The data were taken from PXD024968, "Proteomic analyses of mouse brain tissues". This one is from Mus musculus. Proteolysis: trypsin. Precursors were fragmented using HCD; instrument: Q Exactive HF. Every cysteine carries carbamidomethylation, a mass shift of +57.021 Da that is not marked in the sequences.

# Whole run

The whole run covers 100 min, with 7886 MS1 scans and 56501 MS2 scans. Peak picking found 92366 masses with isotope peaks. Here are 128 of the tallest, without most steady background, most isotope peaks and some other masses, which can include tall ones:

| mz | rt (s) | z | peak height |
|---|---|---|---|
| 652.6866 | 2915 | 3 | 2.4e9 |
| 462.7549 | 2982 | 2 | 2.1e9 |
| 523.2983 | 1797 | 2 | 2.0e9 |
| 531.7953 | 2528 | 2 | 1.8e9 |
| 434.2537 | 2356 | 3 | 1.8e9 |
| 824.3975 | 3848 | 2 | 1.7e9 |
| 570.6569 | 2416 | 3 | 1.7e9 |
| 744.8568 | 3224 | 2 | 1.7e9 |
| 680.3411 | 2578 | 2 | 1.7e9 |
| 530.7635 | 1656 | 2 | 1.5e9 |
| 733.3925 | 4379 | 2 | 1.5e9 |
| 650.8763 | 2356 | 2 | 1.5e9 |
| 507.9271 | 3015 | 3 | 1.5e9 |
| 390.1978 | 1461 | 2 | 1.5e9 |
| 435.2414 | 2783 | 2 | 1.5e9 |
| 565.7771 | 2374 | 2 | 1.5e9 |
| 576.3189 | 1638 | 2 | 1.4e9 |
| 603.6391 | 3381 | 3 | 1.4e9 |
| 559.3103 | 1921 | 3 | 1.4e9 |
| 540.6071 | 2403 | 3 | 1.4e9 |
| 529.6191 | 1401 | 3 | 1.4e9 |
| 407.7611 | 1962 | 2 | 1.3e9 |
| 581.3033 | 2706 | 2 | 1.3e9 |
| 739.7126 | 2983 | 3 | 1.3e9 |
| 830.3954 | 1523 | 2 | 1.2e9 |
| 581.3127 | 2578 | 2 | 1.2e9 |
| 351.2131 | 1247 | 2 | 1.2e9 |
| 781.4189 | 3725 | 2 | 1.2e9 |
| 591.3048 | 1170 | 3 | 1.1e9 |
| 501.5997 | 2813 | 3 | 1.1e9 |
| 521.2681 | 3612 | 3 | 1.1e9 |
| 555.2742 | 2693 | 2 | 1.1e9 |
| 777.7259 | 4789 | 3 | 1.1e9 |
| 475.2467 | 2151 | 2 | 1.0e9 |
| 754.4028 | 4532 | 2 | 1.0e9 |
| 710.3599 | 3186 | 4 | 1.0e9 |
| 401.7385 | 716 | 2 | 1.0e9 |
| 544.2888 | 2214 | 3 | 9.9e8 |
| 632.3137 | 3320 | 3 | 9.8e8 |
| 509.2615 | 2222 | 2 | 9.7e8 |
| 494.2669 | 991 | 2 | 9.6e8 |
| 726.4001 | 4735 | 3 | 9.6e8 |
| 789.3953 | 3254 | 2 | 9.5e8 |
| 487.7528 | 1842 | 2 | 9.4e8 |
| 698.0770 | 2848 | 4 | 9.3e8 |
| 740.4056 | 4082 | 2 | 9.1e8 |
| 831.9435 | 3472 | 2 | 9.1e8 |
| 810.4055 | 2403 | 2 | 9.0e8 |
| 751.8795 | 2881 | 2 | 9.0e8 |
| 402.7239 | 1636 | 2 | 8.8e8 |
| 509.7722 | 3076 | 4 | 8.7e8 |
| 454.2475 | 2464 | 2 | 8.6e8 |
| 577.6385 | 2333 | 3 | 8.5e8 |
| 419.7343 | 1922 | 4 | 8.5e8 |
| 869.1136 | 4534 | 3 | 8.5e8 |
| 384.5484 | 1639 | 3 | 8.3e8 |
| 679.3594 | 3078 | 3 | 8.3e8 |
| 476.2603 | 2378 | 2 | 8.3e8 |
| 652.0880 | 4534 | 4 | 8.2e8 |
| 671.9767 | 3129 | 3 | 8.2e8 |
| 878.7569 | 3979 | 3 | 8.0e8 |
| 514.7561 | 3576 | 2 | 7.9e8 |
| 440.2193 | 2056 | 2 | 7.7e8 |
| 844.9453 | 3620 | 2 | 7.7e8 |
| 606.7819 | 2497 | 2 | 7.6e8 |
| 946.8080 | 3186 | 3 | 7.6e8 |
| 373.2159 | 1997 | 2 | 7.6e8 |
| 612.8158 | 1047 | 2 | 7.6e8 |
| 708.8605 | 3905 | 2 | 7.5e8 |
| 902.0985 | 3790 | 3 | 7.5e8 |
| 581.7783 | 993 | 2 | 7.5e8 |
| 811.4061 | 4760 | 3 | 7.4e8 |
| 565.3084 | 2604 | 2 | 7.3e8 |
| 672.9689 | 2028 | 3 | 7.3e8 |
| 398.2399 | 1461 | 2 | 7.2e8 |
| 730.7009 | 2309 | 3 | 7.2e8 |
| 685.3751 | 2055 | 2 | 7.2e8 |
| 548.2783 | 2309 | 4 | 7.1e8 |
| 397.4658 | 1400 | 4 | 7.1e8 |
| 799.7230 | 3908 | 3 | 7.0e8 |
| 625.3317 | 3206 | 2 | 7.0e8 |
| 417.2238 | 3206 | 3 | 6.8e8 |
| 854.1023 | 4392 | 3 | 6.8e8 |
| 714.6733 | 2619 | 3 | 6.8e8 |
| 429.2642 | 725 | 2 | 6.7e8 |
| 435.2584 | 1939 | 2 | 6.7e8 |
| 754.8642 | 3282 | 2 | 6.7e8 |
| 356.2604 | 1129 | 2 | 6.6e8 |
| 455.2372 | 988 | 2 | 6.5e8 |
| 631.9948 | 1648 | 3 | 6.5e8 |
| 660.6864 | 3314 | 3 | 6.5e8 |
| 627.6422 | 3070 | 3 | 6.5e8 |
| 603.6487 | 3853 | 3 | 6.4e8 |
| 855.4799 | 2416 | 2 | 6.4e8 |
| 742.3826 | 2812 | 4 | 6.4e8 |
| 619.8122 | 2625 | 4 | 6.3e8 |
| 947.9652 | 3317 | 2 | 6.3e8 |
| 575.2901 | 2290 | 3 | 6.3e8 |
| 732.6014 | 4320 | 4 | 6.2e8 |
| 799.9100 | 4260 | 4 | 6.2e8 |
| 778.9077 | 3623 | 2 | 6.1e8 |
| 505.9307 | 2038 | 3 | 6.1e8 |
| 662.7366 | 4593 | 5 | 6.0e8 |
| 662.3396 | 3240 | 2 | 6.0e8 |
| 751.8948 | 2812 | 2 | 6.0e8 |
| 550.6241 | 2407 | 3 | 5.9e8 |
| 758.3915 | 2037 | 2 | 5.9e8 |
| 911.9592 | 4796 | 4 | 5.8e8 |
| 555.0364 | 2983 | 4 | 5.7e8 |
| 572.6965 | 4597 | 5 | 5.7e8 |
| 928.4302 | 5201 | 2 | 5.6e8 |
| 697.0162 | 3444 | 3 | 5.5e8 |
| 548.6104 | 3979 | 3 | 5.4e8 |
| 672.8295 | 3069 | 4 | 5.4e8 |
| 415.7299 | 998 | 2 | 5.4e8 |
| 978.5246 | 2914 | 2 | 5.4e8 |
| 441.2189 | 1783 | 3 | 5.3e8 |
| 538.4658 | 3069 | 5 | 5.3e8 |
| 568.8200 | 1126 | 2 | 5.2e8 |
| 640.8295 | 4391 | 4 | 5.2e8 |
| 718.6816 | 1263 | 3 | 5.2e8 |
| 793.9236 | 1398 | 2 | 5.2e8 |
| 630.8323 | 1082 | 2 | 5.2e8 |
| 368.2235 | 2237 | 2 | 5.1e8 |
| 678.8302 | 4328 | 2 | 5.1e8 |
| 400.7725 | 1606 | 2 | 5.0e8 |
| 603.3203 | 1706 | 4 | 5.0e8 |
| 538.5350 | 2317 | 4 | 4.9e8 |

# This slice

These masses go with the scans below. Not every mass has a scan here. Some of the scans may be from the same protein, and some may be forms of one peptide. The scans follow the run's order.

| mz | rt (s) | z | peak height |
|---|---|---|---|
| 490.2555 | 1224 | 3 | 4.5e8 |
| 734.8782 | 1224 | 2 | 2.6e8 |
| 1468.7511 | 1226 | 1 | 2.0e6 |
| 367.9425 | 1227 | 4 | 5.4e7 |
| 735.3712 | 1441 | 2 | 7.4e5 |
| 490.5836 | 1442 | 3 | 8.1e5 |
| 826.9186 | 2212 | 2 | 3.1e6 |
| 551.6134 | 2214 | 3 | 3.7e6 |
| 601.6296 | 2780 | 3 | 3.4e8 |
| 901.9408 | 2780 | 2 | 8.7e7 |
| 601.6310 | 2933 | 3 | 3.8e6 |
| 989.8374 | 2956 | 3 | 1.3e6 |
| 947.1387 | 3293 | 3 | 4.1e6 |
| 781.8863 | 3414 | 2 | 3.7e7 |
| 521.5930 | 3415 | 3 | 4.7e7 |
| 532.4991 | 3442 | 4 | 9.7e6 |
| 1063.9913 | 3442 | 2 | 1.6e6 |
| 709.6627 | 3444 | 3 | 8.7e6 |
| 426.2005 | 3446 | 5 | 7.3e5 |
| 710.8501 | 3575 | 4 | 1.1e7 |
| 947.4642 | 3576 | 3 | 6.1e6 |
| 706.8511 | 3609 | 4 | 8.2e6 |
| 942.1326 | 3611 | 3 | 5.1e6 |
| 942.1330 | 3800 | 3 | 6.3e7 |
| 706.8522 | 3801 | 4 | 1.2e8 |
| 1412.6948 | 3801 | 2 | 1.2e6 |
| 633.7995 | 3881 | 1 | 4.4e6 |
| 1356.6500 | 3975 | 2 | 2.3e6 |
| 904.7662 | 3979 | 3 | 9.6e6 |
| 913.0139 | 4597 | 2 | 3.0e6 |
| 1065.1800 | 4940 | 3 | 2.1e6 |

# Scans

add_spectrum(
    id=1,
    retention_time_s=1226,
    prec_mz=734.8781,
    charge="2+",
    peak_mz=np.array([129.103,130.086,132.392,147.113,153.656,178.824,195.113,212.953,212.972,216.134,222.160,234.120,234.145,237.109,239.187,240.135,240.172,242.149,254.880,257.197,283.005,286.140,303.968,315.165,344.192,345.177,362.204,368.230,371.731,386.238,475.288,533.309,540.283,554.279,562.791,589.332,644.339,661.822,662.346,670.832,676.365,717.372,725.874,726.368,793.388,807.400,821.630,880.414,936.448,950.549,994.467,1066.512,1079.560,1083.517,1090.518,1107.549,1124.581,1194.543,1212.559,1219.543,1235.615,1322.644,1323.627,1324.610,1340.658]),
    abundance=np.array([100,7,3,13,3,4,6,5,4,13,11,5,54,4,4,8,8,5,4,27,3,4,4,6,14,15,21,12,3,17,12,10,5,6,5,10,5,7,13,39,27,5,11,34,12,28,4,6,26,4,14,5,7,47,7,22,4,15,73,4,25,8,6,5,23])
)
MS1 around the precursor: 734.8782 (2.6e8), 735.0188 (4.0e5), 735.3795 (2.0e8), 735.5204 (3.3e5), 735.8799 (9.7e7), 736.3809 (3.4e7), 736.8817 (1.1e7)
Peaks accounted for: 129.10 [y1-H2O] | 130.09 [y1-NH3] | 147.11 [y1] | 216.13 [y2-H2O] | 234.15 [y2] | 239.19 [b2-H2O] | 240.17 [b2-NH3] | 242.15 [internal LQ] | 257.20 [b2] | 315.17 [internal SNL] | 344.19 [y3-H2O] | 345.18 [y3-NH3] | 362.20 [y3] | 368.23 [b3-H2O] | 386.24 [b3] | 475.29 [y4] | 533.31 [b4] | 554.28 [b9²⁺] | 589.33 [y5] | 644.34 [b5-H2O] | 661.82 [b11²⁺] | 662.35 [b5] | 670.83 [y11²⁺] | 676.37 [y6] | 725.87 [precursor-H2O²⁺] | 726.37 [precursor-NH3²⁺] | 793.39 [b6] | 807.40 [y7] | 880.41 [b7] | 936.45 [y8] | 994.47 [b8] | 1079.56 [a9] | 1083.52 [y9] | 1090.52 [b9-NH3] | 1107.55 [b9] | 1194.54 [y10-H2O] | 1212.56 [y10] | 1235.62 [b10] | 1322.64 [b11] | 1323.63 [y11-NH3] | 1340.66 [y11]
First choice: KKEFEMSNLQSK
Certainty: very high

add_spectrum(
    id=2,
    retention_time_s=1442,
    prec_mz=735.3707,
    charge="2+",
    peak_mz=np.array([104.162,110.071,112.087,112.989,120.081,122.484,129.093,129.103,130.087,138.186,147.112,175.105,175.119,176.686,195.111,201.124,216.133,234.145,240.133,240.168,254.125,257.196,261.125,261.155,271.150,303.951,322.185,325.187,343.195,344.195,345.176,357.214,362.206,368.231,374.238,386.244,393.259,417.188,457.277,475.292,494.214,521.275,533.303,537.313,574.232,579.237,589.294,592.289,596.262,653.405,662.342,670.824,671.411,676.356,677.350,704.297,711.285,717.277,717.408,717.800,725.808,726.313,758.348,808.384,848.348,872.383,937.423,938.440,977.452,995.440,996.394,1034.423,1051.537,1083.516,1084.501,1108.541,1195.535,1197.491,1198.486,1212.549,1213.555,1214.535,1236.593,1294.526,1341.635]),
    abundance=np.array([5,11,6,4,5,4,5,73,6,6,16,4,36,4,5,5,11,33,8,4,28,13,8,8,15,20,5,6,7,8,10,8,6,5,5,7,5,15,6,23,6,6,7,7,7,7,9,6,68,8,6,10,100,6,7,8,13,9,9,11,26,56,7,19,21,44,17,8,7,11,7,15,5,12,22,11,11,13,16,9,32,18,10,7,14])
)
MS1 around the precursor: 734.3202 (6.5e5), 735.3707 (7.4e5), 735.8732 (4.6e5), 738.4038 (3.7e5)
Relative to scan 1, this peptide measures about 0.99 Da heavier. Recurring here: scan 1's b2, b3, b4, b5, y1, y2, y3 and y4. Shifted by that mass: that scan's b8 to 995.44, b9 to 1108.54, b10 to 1236.59, y6 to 677.35, y7 to 808.38.
Peaks accounted for: 120.08 [imm(F)] | 129.10 [y1-H2O] | 130.09 [y1-NH3] | 147.11 [y1] | 216.13 [y2-H2O] | 234.15 [y2] | 240.17 [b2-NH3] | 257.20 [b2] | 344.20 [y3-H2O] | 345.18 [y3-NH3] | 362.21 [y3] | 368.23 [b3-H2O] | 386.24 [b3] | 457.28 [y4-H2O] | 475.29 [y4] | 533.30 [b4] | 662.34 [b5] | 677.35 [y6] | 808.38 [y7] | 937.42 [y8] | 977.45 [b8-H2O] | 995.44 [b8] | 1084.50 [y9] | 1108.54 [b9] | 1195.54 [y10-H2O] | 1213.56 [y10] | 1236.59 [b10] | 1341.64 [y11]
First choice: KKEFEMSN(deam)LQSK
Certainty: very high

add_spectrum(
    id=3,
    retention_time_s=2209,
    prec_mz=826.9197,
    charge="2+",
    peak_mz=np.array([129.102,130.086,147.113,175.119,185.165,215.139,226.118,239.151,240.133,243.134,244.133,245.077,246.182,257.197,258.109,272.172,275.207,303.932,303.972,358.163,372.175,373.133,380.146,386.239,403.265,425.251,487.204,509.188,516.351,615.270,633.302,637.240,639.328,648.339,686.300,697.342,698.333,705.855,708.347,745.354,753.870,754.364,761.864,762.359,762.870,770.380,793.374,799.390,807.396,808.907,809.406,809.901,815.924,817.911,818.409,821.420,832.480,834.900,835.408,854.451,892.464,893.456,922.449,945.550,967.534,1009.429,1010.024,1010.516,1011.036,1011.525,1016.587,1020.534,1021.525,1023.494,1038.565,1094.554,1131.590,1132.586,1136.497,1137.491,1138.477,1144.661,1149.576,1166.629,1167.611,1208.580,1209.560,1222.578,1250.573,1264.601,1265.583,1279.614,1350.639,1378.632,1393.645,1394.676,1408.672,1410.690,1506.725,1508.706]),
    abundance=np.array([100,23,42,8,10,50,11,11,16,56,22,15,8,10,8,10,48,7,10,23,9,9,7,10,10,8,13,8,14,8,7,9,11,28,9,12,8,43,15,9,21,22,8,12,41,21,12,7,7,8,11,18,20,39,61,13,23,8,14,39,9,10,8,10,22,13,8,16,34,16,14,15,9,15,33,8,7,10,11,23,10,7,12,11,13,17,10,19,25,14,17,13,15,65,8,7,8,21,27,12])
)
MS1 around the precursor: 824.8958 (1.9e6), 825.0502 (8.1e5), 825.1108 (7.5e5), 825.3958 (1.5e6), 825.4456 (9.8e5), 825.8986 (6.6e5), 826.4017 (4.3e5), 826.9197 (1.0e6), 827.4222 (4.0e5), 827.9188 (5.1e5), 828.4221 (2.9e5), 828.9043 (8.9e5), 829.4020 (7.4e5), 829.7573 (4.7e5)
Peaks accounted for: -
First choice: unassigned

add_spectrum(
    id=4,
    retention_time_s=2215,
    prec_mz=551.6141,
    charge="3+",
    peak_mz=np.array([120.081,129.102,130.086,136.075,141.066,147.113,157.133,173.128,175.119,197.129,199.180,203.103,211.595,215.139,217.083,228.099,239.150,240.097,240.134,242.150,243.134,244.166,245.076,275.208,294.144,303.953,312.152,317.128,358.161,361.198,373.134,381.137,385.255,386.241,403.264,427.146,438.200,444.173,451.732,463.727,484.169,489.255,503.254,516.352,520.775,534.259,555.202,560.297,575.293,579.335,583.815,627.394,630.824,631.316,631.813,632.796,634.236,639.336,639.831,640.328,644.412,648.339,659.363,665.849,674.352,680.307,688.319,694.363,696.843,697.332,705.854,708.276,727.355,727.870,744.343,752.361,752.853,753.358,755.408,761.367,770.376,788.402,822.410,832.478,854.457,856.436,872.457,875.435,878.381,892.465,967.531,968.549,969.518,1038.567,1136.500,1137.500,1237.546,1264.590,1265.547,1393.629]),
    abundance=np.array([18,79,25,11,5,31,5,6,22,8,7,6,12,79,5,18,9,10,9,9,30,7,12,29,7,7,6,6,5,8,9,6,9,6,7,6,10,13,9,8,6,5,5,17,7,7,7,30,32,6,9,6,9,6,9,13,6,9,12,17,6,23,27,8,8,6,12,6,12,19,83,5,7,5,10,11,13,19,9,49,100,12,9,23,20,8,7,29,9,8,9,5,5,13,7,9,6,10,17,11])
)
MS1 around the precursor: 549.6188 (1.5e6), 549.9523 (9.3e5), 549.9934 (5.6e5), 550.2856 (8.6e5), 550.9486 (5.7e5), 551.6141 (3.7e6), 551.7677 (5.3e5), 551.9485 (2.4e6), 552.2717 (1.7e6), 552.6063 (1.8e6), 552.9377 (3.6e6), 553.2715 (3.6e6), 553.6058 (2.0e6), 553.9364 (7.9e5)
Peaks accounted for: -
First choice: unidentified

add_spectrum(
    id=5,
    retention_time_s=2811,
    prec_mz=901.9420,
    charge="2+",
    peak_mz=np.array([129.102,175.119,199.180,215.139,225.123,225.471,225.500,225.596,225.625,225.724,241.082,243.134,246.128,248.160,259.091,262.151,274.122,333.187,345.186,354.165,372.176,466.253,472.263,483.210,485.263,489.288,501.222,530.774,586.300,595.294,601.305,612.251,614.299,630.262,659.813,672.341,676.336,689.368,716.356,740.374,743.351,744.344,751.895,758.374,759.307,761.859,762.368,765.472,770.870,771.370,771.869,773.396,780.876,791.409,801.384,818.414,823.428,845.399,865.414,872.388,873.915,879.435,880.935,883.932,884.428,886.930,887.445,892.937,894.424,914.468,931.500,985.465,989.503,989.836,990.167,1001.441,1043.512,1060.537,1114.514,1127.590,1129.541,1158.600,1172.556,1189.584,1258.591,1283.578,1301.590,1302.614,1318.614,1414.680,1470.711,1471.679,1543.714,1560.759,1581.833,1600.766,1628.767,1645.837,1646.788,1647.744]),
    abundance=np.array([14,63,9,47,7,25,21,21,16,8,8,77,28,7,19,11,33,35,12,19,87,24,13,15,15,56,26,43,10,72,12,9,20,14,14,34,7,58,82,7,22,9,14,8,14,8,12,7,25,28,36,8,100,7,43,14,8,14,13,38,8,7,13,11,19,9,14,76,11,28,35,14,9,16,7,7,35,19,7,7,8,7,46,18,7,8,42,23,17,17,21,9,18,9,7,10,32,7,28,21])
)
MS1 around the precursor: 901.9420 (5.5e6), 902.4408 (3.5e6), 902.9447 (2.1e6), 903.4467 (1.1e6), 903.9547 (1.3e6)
Peaks accounted for: 175.12 [y1] | 215.14 [a2] | 225.12 [b2-H2O] | 241.08 [internal EE-H2O] | 243.13 [b2] | 259.09 [internal EE] | 262.15 [y2] | 333.19 [y3] | 354.17 [b3-H2O] | 372.18 [b3] | 466.25 [y8²⁺] | 472.26 [y4-NH3] | 485.26 [b4] | 489.29 [y4] | 501.22 [internal EELE] | 530.77 [y9²⁺] | 595.29 [y10²⁺] | 601.31 [y5-NH3] | 614.30 [b5] | 659.81 [y11²⁺] | 672.34 [y6-NH3] | 689.37 [y6] | 716.36 [y12²⁺] | 743.35 [b6] | 762.37 [b13-H2O²⁺] | 771.37 [b13²⁺] | 771.87 [y13-H2O²⁺] | 780.88 [y13²⁺] | 801.38 [y7-NH3] | 818.41 [y7] | 845.40 [y14²⁺] | 872.39 [b7] | 892.94 [precursor-H2O²⁺] | 914.47 [y8-NH3] | 931.50 [y8] | 985.47 [b8] | 1043.51 [y9-NH3] | 1060.54 [y9] | 1114.51 [b9] | 1172.56 [y10-NH3] | 1189.58 [y10] | 1301.59 [y11-NH3] | 1318.61 [y11] | 1414.68 [y12-NH3] | 1470.71 [b12] | 1543.71 [y13-NH3] | 1560.76 [y13] | 1600.77 [a14] | 1628.77 [b14]
First choice: IEELEEEIEAERASR
Certainty: very high

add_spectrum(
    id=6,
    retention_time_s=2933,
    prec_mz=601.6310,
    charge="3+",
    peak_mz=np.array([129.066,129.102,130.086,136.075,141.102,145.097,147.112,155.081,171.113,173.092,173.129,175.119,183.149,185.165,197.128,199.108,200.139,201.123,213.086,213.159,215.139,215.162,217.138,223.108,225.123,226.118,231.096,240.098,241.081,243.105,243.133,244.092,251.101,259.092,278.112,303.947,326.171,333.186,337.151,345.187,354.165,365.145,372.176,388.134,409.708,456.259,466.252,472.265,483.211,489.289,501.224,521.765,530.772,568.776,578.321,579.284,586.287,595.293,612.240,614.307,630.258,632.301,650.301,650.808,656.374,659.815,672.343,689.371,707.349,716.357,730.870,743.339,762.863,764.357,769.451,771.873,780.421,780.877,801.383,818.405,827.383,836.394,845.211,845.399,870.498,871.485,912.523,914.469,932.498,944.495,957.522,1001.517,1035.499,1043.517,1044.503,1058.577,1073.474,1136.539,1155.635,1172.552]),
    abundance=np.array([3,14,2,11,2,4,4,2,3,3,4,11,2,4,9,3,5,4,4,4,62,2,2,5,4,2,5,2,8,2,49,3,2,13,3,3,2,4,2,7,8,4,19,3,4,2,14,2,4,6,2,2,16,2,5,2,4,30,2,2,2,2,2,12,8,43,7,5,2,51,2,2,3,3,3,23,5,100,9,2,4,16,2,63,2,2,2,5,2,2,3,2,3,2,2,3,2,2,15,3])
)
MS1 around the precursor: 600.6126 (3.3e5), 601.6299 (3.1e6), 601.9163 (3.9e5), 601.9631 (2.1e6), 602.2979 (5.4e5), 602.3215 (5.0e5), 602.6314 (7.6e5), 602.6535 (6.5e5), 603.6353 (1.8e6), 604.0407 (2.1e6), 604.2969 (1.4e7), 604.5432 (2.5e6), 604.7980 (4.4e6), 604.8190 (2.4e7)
The same neutral mass as scan 5, at another charge, but 2 min later. Shared peaks include that scan's y7, y8²⁺, y9²⁺, y10²⁺, y11²⁺, y12²⁺, y13²⁺ and y14²⁺.
Peaks accounted for: 175.12 [y1] | 215.14 [a2] | 225.12 [b2-H2O] | 231.10 [internal EE-CO] | 241.08 [internal EE-H2O] | 243.13 [b2] | 259.09 [internal EE] | 333.19 [y3] | 345.19 [y6²⁺] | 354.17 [b3-H2O] | 372.18 [b3] | 388.13 [internal EEE] | 409.71 [y7²⁺] | 466.25 [y8²⁺] | 472.27 [y4-NH3] | 489.29 [y4] | 521.77 [y9-H2O²⁺] | 530.77 [y9²⁺] | 586.29 [y10-H2O²⁺] | 595.29 [y10²⁺] | 614.31 [b5] | 650.81 [y11-H2O²⁺] | 659.82 [y11²⁺] | 672.34 [y6-NH3] | 689.37 [y6] | 707.35 [y12-H2O²⁺] | 716.36 [y12²⁺] | 743.34 [b6] | 771.87 [y13-H2O²⁺] | 780.88 [y13²⁺] | 801.38 [y7-NH3] | 818.41 [y7] | 836.39 [y14-H2O²⁺] | 845.40 [y14²⁺] | 914.47 [y8-NH3] | 1043.52 [y9-NH3] | 1172.55 [y10-NH3]
First choice: IEELEEEIEAERASR
Certainty: very high
Likely also present: ATSYNLPTSTLSLTHAK, charge 3, m/z 602.32; its peaks: 147.11 [y1] | 173.09 [b2] | 456.26 [y4] | 656.37 [y6] | 769.45 [y7] | 870.50 [y8] | 1058.58 [y10] | 1155.64 [y11]

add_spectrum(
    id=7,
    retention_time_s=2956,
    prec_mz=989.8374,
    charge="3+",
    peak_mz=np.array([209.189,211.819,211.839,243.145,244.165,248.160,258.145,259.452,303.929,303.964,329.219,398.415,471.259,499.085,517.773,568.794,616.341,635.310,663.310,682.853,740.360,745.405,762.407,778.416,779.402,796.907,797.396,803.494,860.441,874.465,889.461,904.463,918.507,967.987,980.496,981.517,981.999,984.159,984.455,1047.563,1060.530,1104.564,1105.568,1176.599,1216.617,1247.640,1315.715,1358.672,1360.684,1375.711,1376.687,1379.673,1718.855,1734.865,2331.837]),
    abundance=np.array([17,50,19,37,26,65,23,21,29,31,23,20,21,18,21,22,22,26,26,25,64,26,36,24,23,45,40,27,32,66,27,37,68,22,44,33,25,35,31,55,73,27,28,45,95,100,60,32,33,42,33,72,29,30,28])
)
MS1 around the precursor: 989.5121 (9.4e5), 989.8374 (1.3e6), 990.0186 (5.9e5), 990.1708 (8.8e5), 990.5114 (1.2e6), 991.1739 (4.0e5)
Peaks accounted for: 248.16 [y2] | 471.26 [internal QQTL] | 568.79 [b10²⁺] | 682.85 [b12²⁺] | 740.36 [b13²⁺] | 779.40 [b7] | 796.91 [b14²⁺] | 803.49 [y7] | 889.46 [b8-H2O] | 984.16 [precursor-NH3³⁺] | 1047.56 [y9] | 1176.60 [y10] | 1247.64 [y11] | 1358.67 [y12-NH3] | 1360.68 [b24²⁺] | 1375.71 [y12] | 1718.86 [y15]
First choice: KALQ(deam)EAHQQTLDDLQAEEDKVNTLTK
Certainty: very low
Close rivals: KALQEAHQQ(deam)TLDDLQAEEDKVNTLTK (very low); KALQEAHQ(deam)QTLDDLQAEEDKVNTLTK (very low)
The site of the modification is ambiguous.

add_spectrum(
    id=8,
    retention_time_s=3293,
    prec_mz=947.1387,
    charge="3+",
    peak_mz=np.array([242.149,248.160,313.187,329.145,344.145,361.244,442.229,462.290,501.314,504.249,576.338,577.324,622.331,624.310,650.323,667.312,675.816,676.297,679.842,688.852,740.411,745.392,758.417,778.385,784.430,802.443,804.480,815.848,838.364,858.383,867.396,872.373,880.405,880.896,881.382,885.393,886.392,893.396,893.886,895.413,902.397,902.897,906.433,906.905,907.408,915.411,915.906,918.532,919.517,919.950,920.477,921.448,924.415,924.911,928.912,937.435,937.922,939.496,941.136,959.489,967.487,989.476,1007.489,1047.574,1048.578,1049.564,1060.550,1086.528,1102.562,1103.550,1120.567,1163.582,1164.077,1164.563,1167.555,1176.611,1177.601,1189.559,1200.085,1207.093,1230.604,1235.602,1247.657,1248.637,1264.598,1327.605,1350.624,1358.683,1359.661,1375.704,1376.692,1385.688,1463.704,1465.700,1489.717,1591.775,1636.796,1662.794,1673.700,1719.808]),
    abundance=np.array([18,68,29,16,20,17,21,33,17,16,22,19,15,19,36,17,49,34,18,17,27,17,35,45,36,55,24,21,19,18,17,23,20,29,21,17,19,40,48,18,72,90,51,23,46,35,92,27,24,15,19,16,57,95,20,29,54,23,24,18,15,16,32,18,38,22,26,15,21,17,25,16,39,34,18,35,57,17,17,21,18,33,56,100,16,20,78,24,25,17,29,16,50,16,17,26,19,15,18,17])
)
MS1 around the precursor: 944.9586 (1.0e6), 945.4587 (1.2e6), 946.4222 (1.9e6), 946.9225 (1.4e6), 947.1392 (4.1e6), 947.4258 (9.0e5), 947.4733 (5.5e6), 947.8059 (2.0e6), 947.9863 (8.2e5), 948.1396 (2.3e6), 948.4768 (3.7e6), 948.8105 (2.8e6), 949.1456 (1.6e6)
Peaks accounted for: 242.15 [internal LQ] | 248.16 [y2] | 313.19 [b3] | 329.15 [internal QEA] | 344.15 [internal LDD] | 361.24 [y3] | 442.23 [b4] | 462.29 [y4] | 504.25 [b9²⁺] | 577.32 [y5] | 622.33 [a6] | 650.32 [b6] | 667.31 [b12-NH3²⁺] | 675.82 [b12²⁺] | 679.84 [y12-H2O²⁺] | 688.85 [y12²⁺] | 745.39 [y13²⁺] | 778.39 [b7] | 804.48 [y7] | 906.43 [b8] | 919.52 [y8] | 941.14 [precursor-H2O³⁺] | 967.49 [y17²⁺] | 989.48 [b9-H2O] | 1007.49 [b9] | 1086.53 [y19-H2O²⁺] | 1102.56 [b10-H2O] | 1103.55 [b10-NH3] | 1120.57 [b10] | 1164.08 [y20²⁺] | 1177.60 [y10] | 1189.56 [b21²⁺] | 1230.60 [y11-H2O] | 1235.60 [b11] | 1248.64 [y11] | 1350.62 [b12] | 1358.68 [y12-H2O] | 1359.66 [y12-NH3] | 1376.69 [y12] | 1463.70 [b13] | 1591.78 [b14] | 1662.79 [b15] | 1719.81 [y15]
First choice: ALQEAHQQTLDDLQAEEDKVN(deam)TLTK
Certainty: high

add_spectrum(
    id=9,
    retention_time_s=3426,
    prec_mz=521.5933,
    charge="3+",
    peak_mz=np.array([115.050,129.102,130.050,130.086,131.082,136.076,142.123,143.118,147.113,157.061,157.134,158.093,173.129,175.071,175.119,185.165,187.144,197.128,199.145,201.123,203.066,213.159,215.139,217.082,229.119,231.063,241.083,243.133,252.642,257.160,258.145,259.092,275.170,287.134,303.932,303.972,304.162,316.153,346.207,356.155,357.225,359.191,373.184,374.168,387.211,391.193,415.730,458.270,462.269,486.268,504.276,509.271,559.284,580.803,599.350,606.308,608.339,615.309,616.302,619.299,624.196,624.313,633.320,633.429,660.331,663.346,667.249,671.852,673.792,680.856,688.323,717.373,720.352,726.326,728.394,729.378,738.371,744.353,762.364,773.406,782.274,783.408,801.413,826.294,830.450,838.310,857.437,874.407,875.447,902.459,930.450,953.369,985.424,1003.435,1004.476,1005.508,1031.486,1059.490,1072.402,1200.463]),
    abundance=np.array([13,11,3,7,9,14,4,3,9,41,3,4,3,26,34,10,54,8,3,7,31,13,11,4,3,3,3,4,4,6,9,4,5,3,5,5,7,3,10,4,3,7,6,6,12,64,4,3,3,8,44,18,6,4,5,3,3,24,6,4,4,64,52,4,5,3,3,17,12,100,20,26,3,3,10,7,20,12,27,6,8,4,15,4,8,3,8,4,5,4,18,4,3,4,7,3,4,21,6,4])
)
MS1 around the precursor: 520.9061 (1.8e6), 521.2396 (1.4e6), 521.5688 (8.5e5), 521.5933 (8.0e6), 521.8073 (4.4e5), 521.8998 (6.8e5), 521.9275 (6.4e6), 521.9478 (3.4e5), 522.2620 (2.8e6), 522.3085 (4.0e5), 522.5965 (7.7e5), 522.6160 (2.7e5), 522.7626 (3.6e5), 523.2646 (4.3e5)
Peaks accounted for: 158.09 [y1-NH3] | 173.13 [internal LS-CO] | 175.07 [a2] | 175.12 [y1] | 201.12 [internal LS] | 203.07 [b2] | 215.14 [internal EL-CO] | 217.08 [internal SE] | 229.12 [internal DL] | 241.08 [internal EE-H2O] | 243.13 [internal EL] | 252.64 [y4²⁺] | 259.09 [internal EE] | 287.13 [y2-NH3] | 304.16 [y2] | 316.15 [b3] | 357.23 [internal LSR] | 373.18 [y3-H2O] | 374.17 [y3-NH3] | 391.19 [y3] | 486.27 [y4-H2O] | 504.28 [y4] | 559.28 [b5] | 580.80 [y9²⁺] | 615.31 [y5-H2O] | 624.31 [y10²⁺] | 633.32 [y5] | 660.33 [a6] | 671.85 [y11-H2O²⁺] | 680.86 [y11²⁺] | 688.32 [b6] | 738.37 [y12²⁺] | 744.35 [y6-H2O] | 762.36 [y6] | 783.41 [b7-H2O] | 801.41 [b7] | 857.44 [y7-H2O] | 875.45 [y7] | 902.46 [a8] | 930.45 [b8] | 1004.48 [y8] | 1059.49 [b9]
First choice: SDLSRELEEISER
Certainty: very high

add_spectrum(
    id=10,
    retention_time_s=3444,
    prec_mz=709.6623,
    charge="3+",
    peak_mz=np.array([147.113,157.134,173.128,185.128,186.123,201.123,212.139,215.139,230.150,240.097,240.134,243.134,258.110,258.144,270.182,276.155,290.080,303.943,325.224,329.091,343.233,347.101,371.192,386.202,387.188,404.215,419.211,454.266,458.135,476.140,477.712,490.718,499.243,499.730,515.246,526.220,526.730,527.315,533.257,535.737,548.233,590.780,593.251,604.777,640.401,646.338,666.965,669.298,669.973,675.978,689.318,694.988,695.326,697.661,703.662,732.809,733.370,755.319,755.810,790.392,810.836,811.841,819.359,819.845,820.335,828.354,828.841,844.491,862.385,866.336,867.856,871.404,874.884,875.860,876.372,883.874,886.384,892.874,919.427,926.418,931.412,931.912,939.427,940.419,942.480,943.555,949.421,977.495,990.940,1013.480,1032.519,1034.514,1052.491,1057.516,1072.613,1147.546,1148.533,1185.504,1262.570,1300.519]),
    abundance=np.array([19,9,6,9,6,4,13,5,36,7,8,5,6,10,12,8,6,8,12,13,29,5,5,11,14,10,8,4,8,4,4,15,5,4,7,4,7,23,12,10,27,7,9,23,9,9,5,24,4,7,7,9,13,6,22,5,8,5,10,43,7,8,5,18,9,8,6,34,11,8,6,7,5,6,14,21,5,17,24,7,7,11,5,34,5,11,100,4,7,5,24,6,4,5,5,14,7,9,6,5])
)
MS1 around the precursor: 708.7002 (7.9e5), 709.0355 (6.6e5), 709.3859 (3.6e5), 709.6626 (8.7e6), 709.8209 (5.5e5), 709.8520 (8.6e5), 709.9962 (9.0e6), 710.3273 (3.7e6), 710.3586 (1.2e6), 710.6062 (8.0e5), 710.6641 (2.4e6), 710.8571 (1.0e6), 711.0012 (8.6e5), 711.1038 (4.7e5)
Peaks accounted for: 147.11 [y1] | 173.13 [internal SL-CO] | 201.12 [internal SL] | 212.14 [b2-H2O] | 215.14 [internal LE-CO] | 230.15 [b2] | 240.10 [internal EQ-H2O] | 243.13 [internal LE] | 258.11 [internal EQ] | 258.14 [y2-H2O] | 276.16 [y2] | 325.22 [b3-H2O] | 343.23 [b3] | 371.19 [internal LEQ] | 386.20 [y3-H2O] | 387.19 [y3-NH3] | 404.22 [y3] | 454.27 [b4-H2O] | 515.25 [y4-H2O] | 533.26 [y4] | 548.23 [b9²⁺] | 593.25 [y10²⁺] | 604.78 [b10²⁺] | 646.34 [y5] | 669.30 [b11²⁺] | 675.98 [y17³⁺] | 703.66 [precursor-H2O³⁺] | 732.81 [b13-NH3²⁺] | 733.37 [y6] | 755.32 [y13-H2O²⁺] | 755.81 [y13-NH3²⁺] | 790.39 [y7] | 819.36 [y14-H2O²⁺] | 819.85 [y14-NH3²⁺] | 828.35 [y14²⁺] | 862.39 [b15²⁺] | 883.87 [y15-H2O²⁺] | 892.87 [y15²⁺] | 919.43 [y8] | 926.42 [b16²⁺] | 940.42 [y16-H2O²⁺] | 942.48 [b8] | 949.42 [y16²⁺] | 990.94 [b17²⁺] | 1013.48 [y17²⁺] | 1032.52 [y9] | 1185.50 [y10] | 1300.52 [y11]
First choice: TKLEQQVDDLEGSLEQEK + a calcium ion in place of two protons (+37.947 Da) (site open)
Certainty: high

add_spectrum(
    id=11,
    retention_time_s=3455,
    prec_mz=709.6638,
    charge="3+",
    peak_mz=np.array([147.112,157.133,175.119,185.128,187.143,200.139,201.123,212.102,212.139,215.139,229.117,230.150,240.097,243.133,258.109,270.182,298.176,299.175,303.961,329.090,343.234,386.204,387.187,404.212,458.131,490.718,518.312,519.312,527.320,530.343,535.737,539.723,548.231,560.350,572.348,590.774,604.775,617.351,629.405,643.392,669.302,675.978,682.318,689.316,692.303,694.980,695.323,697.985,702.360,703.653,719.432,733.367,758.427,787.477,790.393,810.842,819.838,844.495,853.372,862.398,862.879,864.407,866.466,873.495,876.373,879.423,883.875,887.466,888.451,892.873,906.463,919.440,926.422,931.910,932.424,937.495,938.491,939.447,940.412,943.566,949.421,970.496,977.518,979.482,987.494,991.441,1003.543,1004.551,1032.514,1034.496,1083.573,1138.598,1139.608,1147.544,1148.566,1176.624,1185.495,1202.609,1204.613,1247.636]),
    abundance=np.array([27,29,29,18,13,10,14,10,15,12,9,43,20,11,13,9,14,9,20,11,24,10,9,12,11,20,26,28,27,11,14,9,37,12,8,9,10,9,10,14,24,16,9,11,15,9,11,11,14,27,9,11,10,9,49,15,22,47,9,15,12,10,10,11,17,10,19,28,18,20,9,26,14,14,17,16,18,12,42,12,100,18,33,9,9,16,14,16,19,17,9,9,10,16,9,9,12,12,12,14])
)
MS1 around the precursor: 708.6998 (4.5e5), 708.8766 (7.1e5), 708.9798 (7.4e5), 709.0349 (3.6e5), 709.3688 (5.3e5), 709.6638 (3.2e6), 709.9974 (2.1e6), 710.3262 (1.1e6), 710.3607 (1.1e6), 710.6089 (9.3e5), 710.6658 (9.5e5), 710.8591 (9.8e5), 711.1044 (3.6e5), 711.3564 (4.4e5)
Same precursor as scan 10 and at about the same time. Recurring here: scan 10's y6, y7, y8, y9, y10, y15²⁺, y16²⁺ and y17³⁺.
Peaks accounted for: 147.11 [y1] | 212.14 [b2-H2O] | 230.15 [b2] | 343.23 [b3] | 386.20 [y3-H2O] | 387.19 [y3-NH3] | 404.21 [y3] | 539.72 [b9-NH3²⁺] | 548.23 [b9²⁺] | 604.78 [b10²⁺] | 669.30 [b11²⁺] | 675.98 [y17³⁺] | 703.65 [precursor-H2O³⁺] | 733.37 [y6] | 790.39 [y7] | 819.84 [y14-NH3²⁺] | 853.37 [b15-H2O²⁺] | 862.40 [b15²⁺] | 883.88 [y15-H2O²⁺] | 892.87 [y15²⁺] | 919.44 [y8] | 926.42 [b16²⁺] | 940.41 [y16-H2O²⁺] | 949.42 [y16²⁺] | 1032.51 [y9] | 1185.50 [y10]
First choice: TKLEQQVDDLEGSLEQEK, carrying a calcium ion in place of two protons (+37.947 Da) at an undetermined site
Certainty: high

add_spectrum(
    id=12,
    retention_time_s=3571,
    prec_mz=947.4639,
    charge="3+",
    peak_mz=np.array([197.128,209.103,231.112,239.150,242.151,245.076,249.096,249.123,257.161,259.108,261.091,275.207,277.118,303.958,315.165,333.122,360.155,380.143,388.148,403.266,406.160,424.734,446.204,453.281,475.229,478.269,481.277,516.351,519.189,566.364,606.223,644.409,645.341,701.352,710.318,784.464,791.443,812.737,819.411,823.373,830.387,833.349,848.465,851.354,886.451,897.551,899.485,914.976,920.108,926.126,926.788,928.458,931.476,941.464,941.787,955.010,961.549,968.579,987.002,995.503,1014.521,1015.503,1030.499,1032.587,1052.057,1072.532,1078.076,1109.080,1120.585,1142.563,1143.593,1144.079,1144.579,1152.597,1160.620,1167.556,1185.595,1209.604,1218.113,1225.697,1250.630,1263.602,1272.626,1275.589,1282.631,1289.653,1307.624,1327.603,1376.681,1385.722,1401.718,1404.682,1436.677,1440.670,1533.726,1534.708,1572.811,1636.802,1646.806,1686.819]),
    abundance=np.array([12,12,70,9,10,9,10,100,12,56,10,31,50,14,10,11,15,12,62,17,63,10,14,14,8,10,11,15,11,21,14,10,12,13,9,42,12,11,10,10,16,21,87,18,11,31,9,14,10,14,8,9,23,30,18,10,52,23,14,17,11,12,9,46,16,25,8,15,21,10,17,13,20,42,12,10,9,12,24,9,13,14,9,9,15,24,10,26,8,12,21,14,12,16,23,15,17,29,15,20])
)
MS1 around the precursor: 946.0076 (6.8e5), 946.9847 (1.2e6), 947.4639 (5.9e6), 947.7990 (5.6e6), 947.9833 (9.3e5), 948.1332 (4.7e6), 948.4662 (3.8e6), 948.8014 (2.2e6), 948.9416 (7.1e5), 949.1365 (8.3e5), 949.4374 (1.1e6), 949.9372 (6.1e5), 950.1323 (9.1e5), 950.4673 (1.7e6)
Peaks accounted for: 242.15 [internal LQ] | 245.08 [internal ED] | 249.12 [a2] | 259.11 [b2-H2O] | 261.09 [internal EM] | 275.21 [y2] | 277.12 [b2] | 315.17 [internal SNL] | 333.12 [internal MSN] | 388.15 [b3-H2O] | 403.27 [y3] | 406.16 [b3] | 424.73 [y7²⁺] | 446.20 [internal MSNL] | 481.28 [y8²⁺] | 516.35 [y4] | 519.19 [b4-H2O] | 606.22 [b5-H2O] | 644.41 [y5] | 645.34 [y11²⁺] | 710.32 [b12-NH3²⁺] | 784.46 [y7-CH4SO] | 791.44 [y6] | 833.35 [b7-H2O] | 848.47 [y7] | 851.35 [b7] | 897.55 [y8-CH4SO] | 926.13 [precursor-CH4SO³⁺] | 941.46 [precursor-H2O³⁺] | 941.79 [precursor-NH3³⁺] | 961.55 [y8] | 987.00 [y17-NH3²⁺] | 1032.59 [y9] | 1052.06 [y18²⁺] | 1109.08 [y19²⁺] | 1143.59 [y20-H2O²⁺] | 1144.08 [y20-NH3²⁺] | 1144.58 [y20-NH3²⁺ M+1] | 1152.60 [y20²⁺] | 1209.60 [y21-NH3²⁺] | 1218.11 [y21²⁺] | 1250.63 [y22-CH4SO²⁺] | 1282.63 [y22²⁺] | 1307.62 [b11] | 1436.68 [b12]
First choice: EFEMSNLQSKIEDEQALGM(ox)QLQKK
Certainty: very high
Likely also present: AGKPVICATQM(ox)LESMIK, charge 2, m/z 946.98; its peaks: 257.16 [b3] | 453.28 [b5] | 478.27 [y4] | 566.36 [b6] | 1327.60 [y11] | 1636.80 [y14]

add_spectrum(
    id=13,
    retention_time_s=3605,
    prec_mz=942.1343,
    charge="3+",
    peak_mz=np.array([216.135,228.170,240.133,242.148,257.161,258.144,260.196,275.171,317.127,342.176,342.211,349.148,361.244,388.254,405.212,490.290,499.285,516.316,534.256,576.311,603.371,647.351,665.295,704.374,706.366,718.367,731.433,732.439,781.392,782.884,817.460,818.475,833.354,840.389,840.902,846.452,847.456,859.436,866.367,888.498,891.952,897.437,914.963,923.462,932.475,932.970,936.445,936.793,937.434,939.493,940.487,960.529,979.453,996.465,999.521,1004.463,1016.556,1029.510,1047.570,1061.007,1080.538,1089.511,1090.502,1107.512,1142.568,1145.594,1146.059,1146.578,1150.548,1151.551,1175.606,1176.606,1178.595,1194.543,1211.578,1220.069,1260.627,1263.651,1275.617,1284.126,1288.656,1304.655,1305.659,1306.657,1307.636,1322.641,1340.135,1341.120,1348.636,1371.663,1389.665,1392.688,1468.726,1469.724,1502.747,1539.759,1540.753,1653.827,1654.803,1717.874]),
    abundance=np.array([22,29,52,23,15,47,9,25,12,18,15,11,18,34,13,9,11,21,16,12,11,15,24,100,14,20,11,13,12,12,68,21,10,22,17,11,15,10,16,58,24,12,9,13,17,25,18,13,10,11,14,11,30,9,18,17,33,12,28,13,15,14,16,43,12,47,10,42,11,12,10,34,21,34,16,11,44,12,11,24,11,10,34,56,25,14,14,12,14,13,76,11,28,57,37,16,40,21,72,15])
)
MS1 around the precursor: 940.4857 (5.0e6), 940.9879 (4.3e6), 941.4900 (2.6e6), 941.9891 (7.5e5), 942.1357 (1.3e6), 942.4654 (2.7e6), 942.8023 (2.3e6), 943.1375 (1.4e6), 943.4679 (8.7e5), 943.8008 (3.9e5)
Peaks accounted for: 216.14 [internal SK] | 240.13 [b2-H2O] | 242.15 [internal LQ] | 257.16 [y2-H2O] | 258.14 [b2] | 275.17 [y2] | 317.13 [internal GMQ] | 388.25 [y3] | 405.21 [b3] | 499.29 [y4-NH3] | 516.32 [y4] | 534.26 [b4] | 647.35 [y5] | 665.30 [b5] | 704.37 [y6] | 718.37 [b12²⁺] | 782.88 [b13²⁺] | 817.46 [y7] | 840.39 [b14²⁺] | 859.44 [y15²⁺] | 866.37 [b7] | 888.50 [y8] | 914.96 [y16-NH3²⁺] | 923.46 [y16²⁺] | 936.45 [precursor-NH3³⁺] | 979.45 [b8] | 999.52 [y9-NH3] | 1004.46 [b17²⁺] | 1016.56 [y9] | 1061.01 [b18²⁺] | 1080.54 [y19²⁺] | 1089.51 [b19²⁺] | 1090.50 [b9-NH3] | 1107.51 [b9] | 1145.59 [y10] | 1146.06 [y20²⁺] | 1194.54 [b10] | 1260.63 [y11] | 1275.62 [b22²⁺] | 1284.13 [y22²⁺] | 1322.64 [b11] | 1340.14 [y23-NH3²⁺] | 1348.64 [y23²⁺] | 1371.66 [y12-H2O] | 1389.67 [y12] | 1502.75 [y13] | 1717.87 [y15]
First choice: KEFEMSNLQSKIEDEQALGMQLQK
Certainty: very high

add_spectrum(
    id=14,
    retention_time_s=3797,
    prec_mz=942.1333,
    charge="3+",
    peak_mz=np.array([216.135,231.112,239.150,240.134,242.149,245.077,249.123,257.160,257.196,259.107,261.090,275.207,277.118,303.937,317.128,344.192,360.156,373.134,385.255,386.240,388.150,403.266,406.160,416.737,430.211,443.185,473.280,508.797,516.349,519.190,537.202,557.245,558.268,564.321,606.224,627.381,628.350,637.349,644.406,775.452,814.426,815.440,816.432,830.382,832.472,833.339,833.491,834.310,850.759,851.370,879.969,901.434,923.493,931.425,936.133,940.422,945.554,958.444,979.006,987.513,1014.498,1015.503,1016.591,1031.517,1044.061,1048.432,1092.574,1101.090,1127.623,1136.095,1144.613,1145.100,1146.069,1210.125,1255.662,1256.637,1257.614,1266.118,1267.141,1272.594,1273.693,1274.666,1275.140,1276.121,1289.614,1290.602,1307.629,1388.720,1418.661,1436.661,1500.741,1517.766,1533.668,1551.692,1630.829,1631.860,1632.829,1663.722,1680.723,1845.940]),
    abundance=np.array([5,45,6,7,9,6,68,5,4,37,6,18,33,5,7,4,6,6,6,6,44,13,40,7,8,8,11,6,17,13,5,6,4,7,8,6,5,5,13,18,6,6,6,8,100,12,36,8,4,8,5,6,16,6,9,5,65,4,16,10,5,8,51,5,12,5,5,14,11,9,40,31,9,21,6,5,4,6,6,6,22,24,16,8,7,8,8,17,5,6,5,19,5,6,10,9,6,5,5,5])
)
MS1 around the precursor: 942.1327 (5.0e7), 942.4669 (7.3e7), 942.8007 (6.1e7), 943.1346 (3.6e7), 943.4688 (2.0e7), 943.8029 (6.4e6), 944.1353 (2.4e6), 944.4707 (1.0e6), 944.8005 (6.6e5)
Relative to scan 12, this peptide measures about 15.99 Da lighter. Recurring here: scan 12's b3, b7, b11, b12, y2, y3, y4 and y5. Moved by the same mass, divided by the ion's charge: that scan's y6 to 775.45, y7 to 832.47, y7²⁺ to 416.74, y8 to 945.55, y8²⁺ to 473.28.
Peaks accounted for: 216.14 [internal SK] | 242.15 [internal LQ] | 245.08 [internal ED] | 249.12 [a2] | 257.16 [internal QK] | 257.20 [y2-H2O] | 259.11 [b2-H2O] | 261.09 [internal EM] | 275.21 [y2] | 277.12 [b2] | 317.13 [internal GMQ] | 344.19 [internal QSK] | 373.13 [internal DEQ] | 385.26 [y3-H2O] | 386.24 [y3-NH3] | 388.15 [b3-H2O] | 403.27 [y3] | 406.16 [b3] | 416.74 [y7²⁺] | 430.21 [internal LGMQ] | 473.28 [y8²⁺] | 508.80 [y9²⁺] | 516.35 [y4] | 519.19 [b4-H2O] | 537.20 [b4] | 564.32 [y10-NH3²⁺] | 606.22 [b5-H2O] | 627.38 [y5-NH3] | 628.35 [y11-H2O²⁺] | 637.35 [y11²⁺] | 644.41 [y5] | 775.45 [y6] | 815.44 [y7-NH3] | 832.47 [y7] | 833.34 [b7-H2O] | 851.37 [b7] | 879.97 [y15²⁺] | 923.49 [y16²⁺] | 931.43 [b16-H2O²⁺] | 936.13 [precursor-H2O³⁺] | 940.42 [b16²⁺] | 945.55 [y8] | 979.01 [y17-NH3²⁺] | 987.51 [y17²⁺] | 1016.59 [y9] | 1044.06 [y18²⁺] | 1048.43 [b9-H2O] | 1092.57 [y19-NH3²⁺] | 1101.09 [y19²⁺] | 1127.62 [y10-NH3] | 1136.10 [y20-NH3²⁺] | 1144.61 [y20²⁺] | 1210.13 [y21²⁺] | 1255.66 [y11-H2O] | 1266.12 [y22-NH3²⁺] | 1273.69 [y11] | 1289.61 [b11-H2O] | 1290.60 [b11-NH3] | 1307.63 [b11] | 1388.72 [y12] | 1418.66 [b12-H2O] | 1436.66 [b12] | 1500.74 [y13-NH3] | 1517.77 [y13] | 1533.67 [b13-H2O] | 1551.69 [b13] | 1630.83 [y14] | 1663.72 [b14-NH3] | 1680.72 [b14] | 1845.94 [y16]
First choice: EFEMSNLQSKIEDEQALGMQLQKK
Certainty: very high

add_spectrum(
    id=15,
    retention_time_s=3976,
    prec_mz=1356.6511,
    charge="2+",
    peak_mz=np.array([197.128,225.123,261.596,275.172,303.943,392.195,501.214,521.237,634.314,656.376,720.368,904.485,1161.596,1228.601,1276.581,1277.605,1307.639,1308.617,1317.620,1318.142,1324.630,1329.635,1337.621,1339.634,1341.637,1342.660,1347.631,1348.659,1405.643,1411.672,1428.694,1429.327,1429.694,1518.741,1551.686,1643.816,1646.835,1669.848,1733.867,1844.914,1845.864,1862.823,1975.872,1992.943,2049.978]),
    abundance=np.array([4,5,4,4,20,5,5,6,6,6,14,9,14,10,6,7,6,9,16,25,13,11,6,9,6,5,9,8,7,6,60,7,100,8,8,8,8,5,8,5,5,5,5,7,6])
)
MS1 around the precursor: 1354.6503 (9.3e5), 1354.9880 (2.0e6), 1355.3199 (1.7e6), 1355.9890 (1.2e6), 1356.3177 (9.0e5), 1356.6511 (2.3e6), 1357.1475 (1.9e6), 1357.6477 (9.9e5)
Compared with scan 12, the neutral mass is about 128.08 Da lighter. The peaks in common include scan 12's b11. Moved by the same mass: scan 12's y7 to 720.37 (y6 here), y9 to 904.49 (y8 here).
Peaks accounted for: 275.17 [y2] | 720.37 [y6] | 904.49 [y8] | 1161.60 [y10] | 1307.64 [b11] | 1347.63 [precursor-H2O²⁺] | 1405.64 [y12] | 1518.74 [y13] | 1551.69 [b13] | 1646.84 [y14] | 1733.87 [y15] | 1844.91 [y16-NH3] | 1862.82 [b16-NH3] | 1975.87 [b17-NH3] | 1992.94 [b17] | 2049.98 [b18]
First choice: EFEMSNLQSKIEDEQALGM(ox)QLQK
Certainty: high

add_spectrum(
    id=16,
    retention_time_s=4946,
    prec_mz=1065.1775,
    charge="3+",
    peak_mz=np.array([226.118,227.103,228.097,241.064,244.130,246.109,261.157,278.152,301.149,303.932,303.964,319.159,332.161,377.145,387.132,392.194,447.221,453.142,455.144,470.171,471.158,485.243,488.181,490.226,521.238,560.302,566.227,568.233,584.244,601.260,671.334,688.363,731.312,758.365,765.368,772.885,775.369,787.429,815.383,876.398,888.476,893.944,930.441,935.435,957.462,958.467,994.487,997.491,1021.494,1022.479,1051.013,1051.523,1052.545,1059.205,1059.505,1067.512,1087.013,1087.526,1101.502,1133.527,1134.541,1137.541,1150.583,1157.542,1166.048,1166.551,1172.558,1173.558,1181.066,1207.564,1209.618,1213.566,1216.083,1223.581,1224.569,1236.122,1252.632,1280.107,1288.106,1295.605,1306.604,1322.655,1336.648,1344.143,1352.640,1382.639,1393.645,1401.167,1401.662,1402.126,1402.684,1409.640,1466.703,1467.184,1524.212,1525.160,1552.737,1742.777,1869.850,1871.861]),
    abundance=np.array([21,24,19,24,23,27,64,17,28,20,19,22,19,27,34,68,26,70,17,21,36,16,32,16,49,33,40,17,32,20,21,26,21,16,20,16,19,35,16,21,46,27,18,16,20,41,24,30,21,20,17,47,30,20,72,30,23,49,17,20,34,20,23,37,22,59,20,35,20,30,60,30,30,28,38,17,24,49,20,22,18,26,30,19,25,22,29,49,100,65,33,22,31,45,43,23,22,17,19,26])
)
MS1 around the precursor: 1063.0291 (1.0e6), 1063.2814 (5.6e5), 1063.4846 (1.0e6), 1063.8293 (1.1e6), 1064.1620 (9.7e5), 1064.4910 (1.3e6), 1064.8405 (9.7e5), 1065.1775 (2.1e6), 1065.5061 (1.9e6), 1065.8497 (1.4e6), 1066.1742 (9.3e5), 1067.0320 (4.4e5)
Peaks accounted for: 244.13 [y2-NH3] | 261.16 [y2] | 392.19 [y3] | 521.24 [y4] | 772.89 [b13²⁺] | 893.94 [b15²⁺] | 930.44 [b8] | 958.47 [b16²⁺] | 997.49 [y27³⁺] | 1021.49 [y9] | 1022.48 [b18²⁺] | 1051.01 [b19²⁺] | 1051.52 [b19²⁺ M+1] | 1059.51 [b9] | 1067.51 [y20²⁺] | 1172.56 [b10] | 1173.56 [b10 M+1] | 1207.56 [b23-NH3²⁺] | 1216.08 [b23²⁺] | 1280.11 [b24²⁺] | 1336.65 [b25²⁺] | 1401.17 [b26²⁺] | 1401.66 [b26²⁺ M+1] | 1466.70 [b27²⁺]
First choice: SDLSRELEEISERLEEAGGATSAQIEMNK picked at isotope +1
Certainty: low

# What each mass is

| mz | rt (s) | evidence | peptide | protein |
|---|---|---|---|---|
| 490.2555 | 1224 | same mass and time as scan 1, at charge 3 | KKEFEMSNLQSK | Myh4 (or a close relative) |
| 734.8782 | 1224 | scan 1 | KKEFEMSNLQSK | Myh4 (or a close relative) |
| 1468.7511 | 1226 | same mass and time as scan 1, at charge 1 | KKEFEMSNLQSK | Myh4 (or a close relative) |
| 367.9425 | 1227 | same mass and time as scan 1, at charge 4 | KKEFEMSNLQSK | Myh4 (or a close relative) |
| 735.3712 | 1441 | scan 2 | KKEFEMSN(deam)LQSK | Myh4 (or a close relative) |
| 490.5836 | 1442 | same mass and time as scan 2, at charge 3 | KKEFEMSN(deam)LQSK | Myh4 (or a close relative) |
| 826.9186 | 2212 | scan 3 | unknown | - |
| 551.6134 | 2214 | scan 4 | unknown | - |
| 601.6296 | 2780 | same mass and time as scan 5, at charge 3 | IEELEEEIEAERASR | Myh4 (or a close relative) |
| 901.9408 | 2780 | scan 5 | IEELEEEIEAERASR | Myh4 (or a close relative) |
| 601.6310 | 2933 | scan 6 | IEELEEEIEAERASR | Myh4 (or a close relative) |
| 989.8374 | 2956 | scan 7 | KALQ(deam)EAHQQTLDDLQAEEDKVNTLTK (only a guess) | Myh4 (or a close relative), if the peptide is right |
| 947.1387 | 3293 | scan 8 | ALQEAHQQTLDDLQAEEDKVN(deam)TLTK | Myh4 (or a close relative) |
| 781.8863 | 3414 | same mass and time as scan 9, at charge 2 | SDLSRELEEISER | Myh4 (or a close relative) |
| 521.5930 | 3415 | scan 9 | SDLSRELEEISER | Myh4 (or a close relative) |
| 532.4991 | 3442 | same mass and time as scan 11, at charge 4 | TKLEQQVDDLEGSLEQEK + a calcium ion in place of two protons (+37.947 Da) (site open) | Myh4 (or a close relative) |
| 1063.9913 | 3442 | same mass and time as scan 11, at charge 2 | TKLEQQVDDLEGSLEQEK plus a calcium ion in place of two protons (+37.947 Da), site not determined | Myh4 (or a close relative) |
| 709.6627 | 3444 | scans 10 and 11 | TKLEQQVDDLEGSLEQEK with a calcium ion in place of two protons (+37.947 Da); the site is not settled | Myh4 (or a close relative) |
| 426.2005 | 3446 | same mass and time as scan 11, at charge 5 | TKLEQQVDDLEGSLEQEK plus a calcium ion in place of two protons (+37.947 Da), site not determined | Myh4 (or a close relative) |
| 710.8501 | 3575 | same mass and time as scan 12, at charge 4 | EFEMSNLQSKIEDEQALGM(ox)QLQKK | Myh4 (or a close relative) |
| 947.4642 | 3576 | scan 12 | EFEMSNLQSKIEDEQALGM(ox)QLQKK | Myh4 (or a close relative) |
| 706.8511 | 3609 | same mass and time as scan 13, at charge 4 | KEFEMSNLQSKIEDEQALGMQLQK | Myh4 (or a close relative) |
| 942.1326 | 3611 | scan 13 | KEFEMSNLQSKIEDEQALGMQLQK | Myh4 (or a close relative) |
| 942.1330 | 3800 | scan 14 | EFEMSNLQSKIEDEQALGMQLQKK | Myh4 (or a close relative) |
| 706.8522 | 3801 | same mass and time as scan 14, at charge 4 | EFEMSNLQSKIEDEQALGMQLQKK | Myh4 (or a close relative) |
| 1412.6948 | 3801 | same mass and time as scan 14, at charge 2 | EFEMSNLQSKIEDEQALGMQLQKK | Myh4 (or a close relative) |
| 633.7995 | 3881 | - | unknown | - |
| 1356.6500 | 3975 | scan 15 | EFEMSNLQSKIEDEQALGM(ox)QLQK | Myh4 (or a close relative) |
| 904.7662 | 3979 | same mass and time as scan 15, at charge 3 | EFEMSNLQSKIEDEQALGM(ox)QLQK | Myh4 (or a close relative) |
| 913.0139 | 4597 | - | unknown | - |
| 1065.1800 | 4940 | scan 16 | SDLSRELEEISERLEEAGGATSAQIEMNK picked at isotope +1 (uncertain) | Myh4 (or a close relative), if the peptide is right |

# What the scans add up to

- Scans 1, 2, 5, 6, 8, 9, 10, 11, 12, 13, 14 and 15: 8 peptides of Myosin-4 (Myh4, Q5SX39). These scans cover residues 1002-1026, 1029-1046, 1086-1111, 1119-1133 and 1141-1153 of its 1939 residues. Each could also come from a close relative. Scans 7 and 16 may belong here too.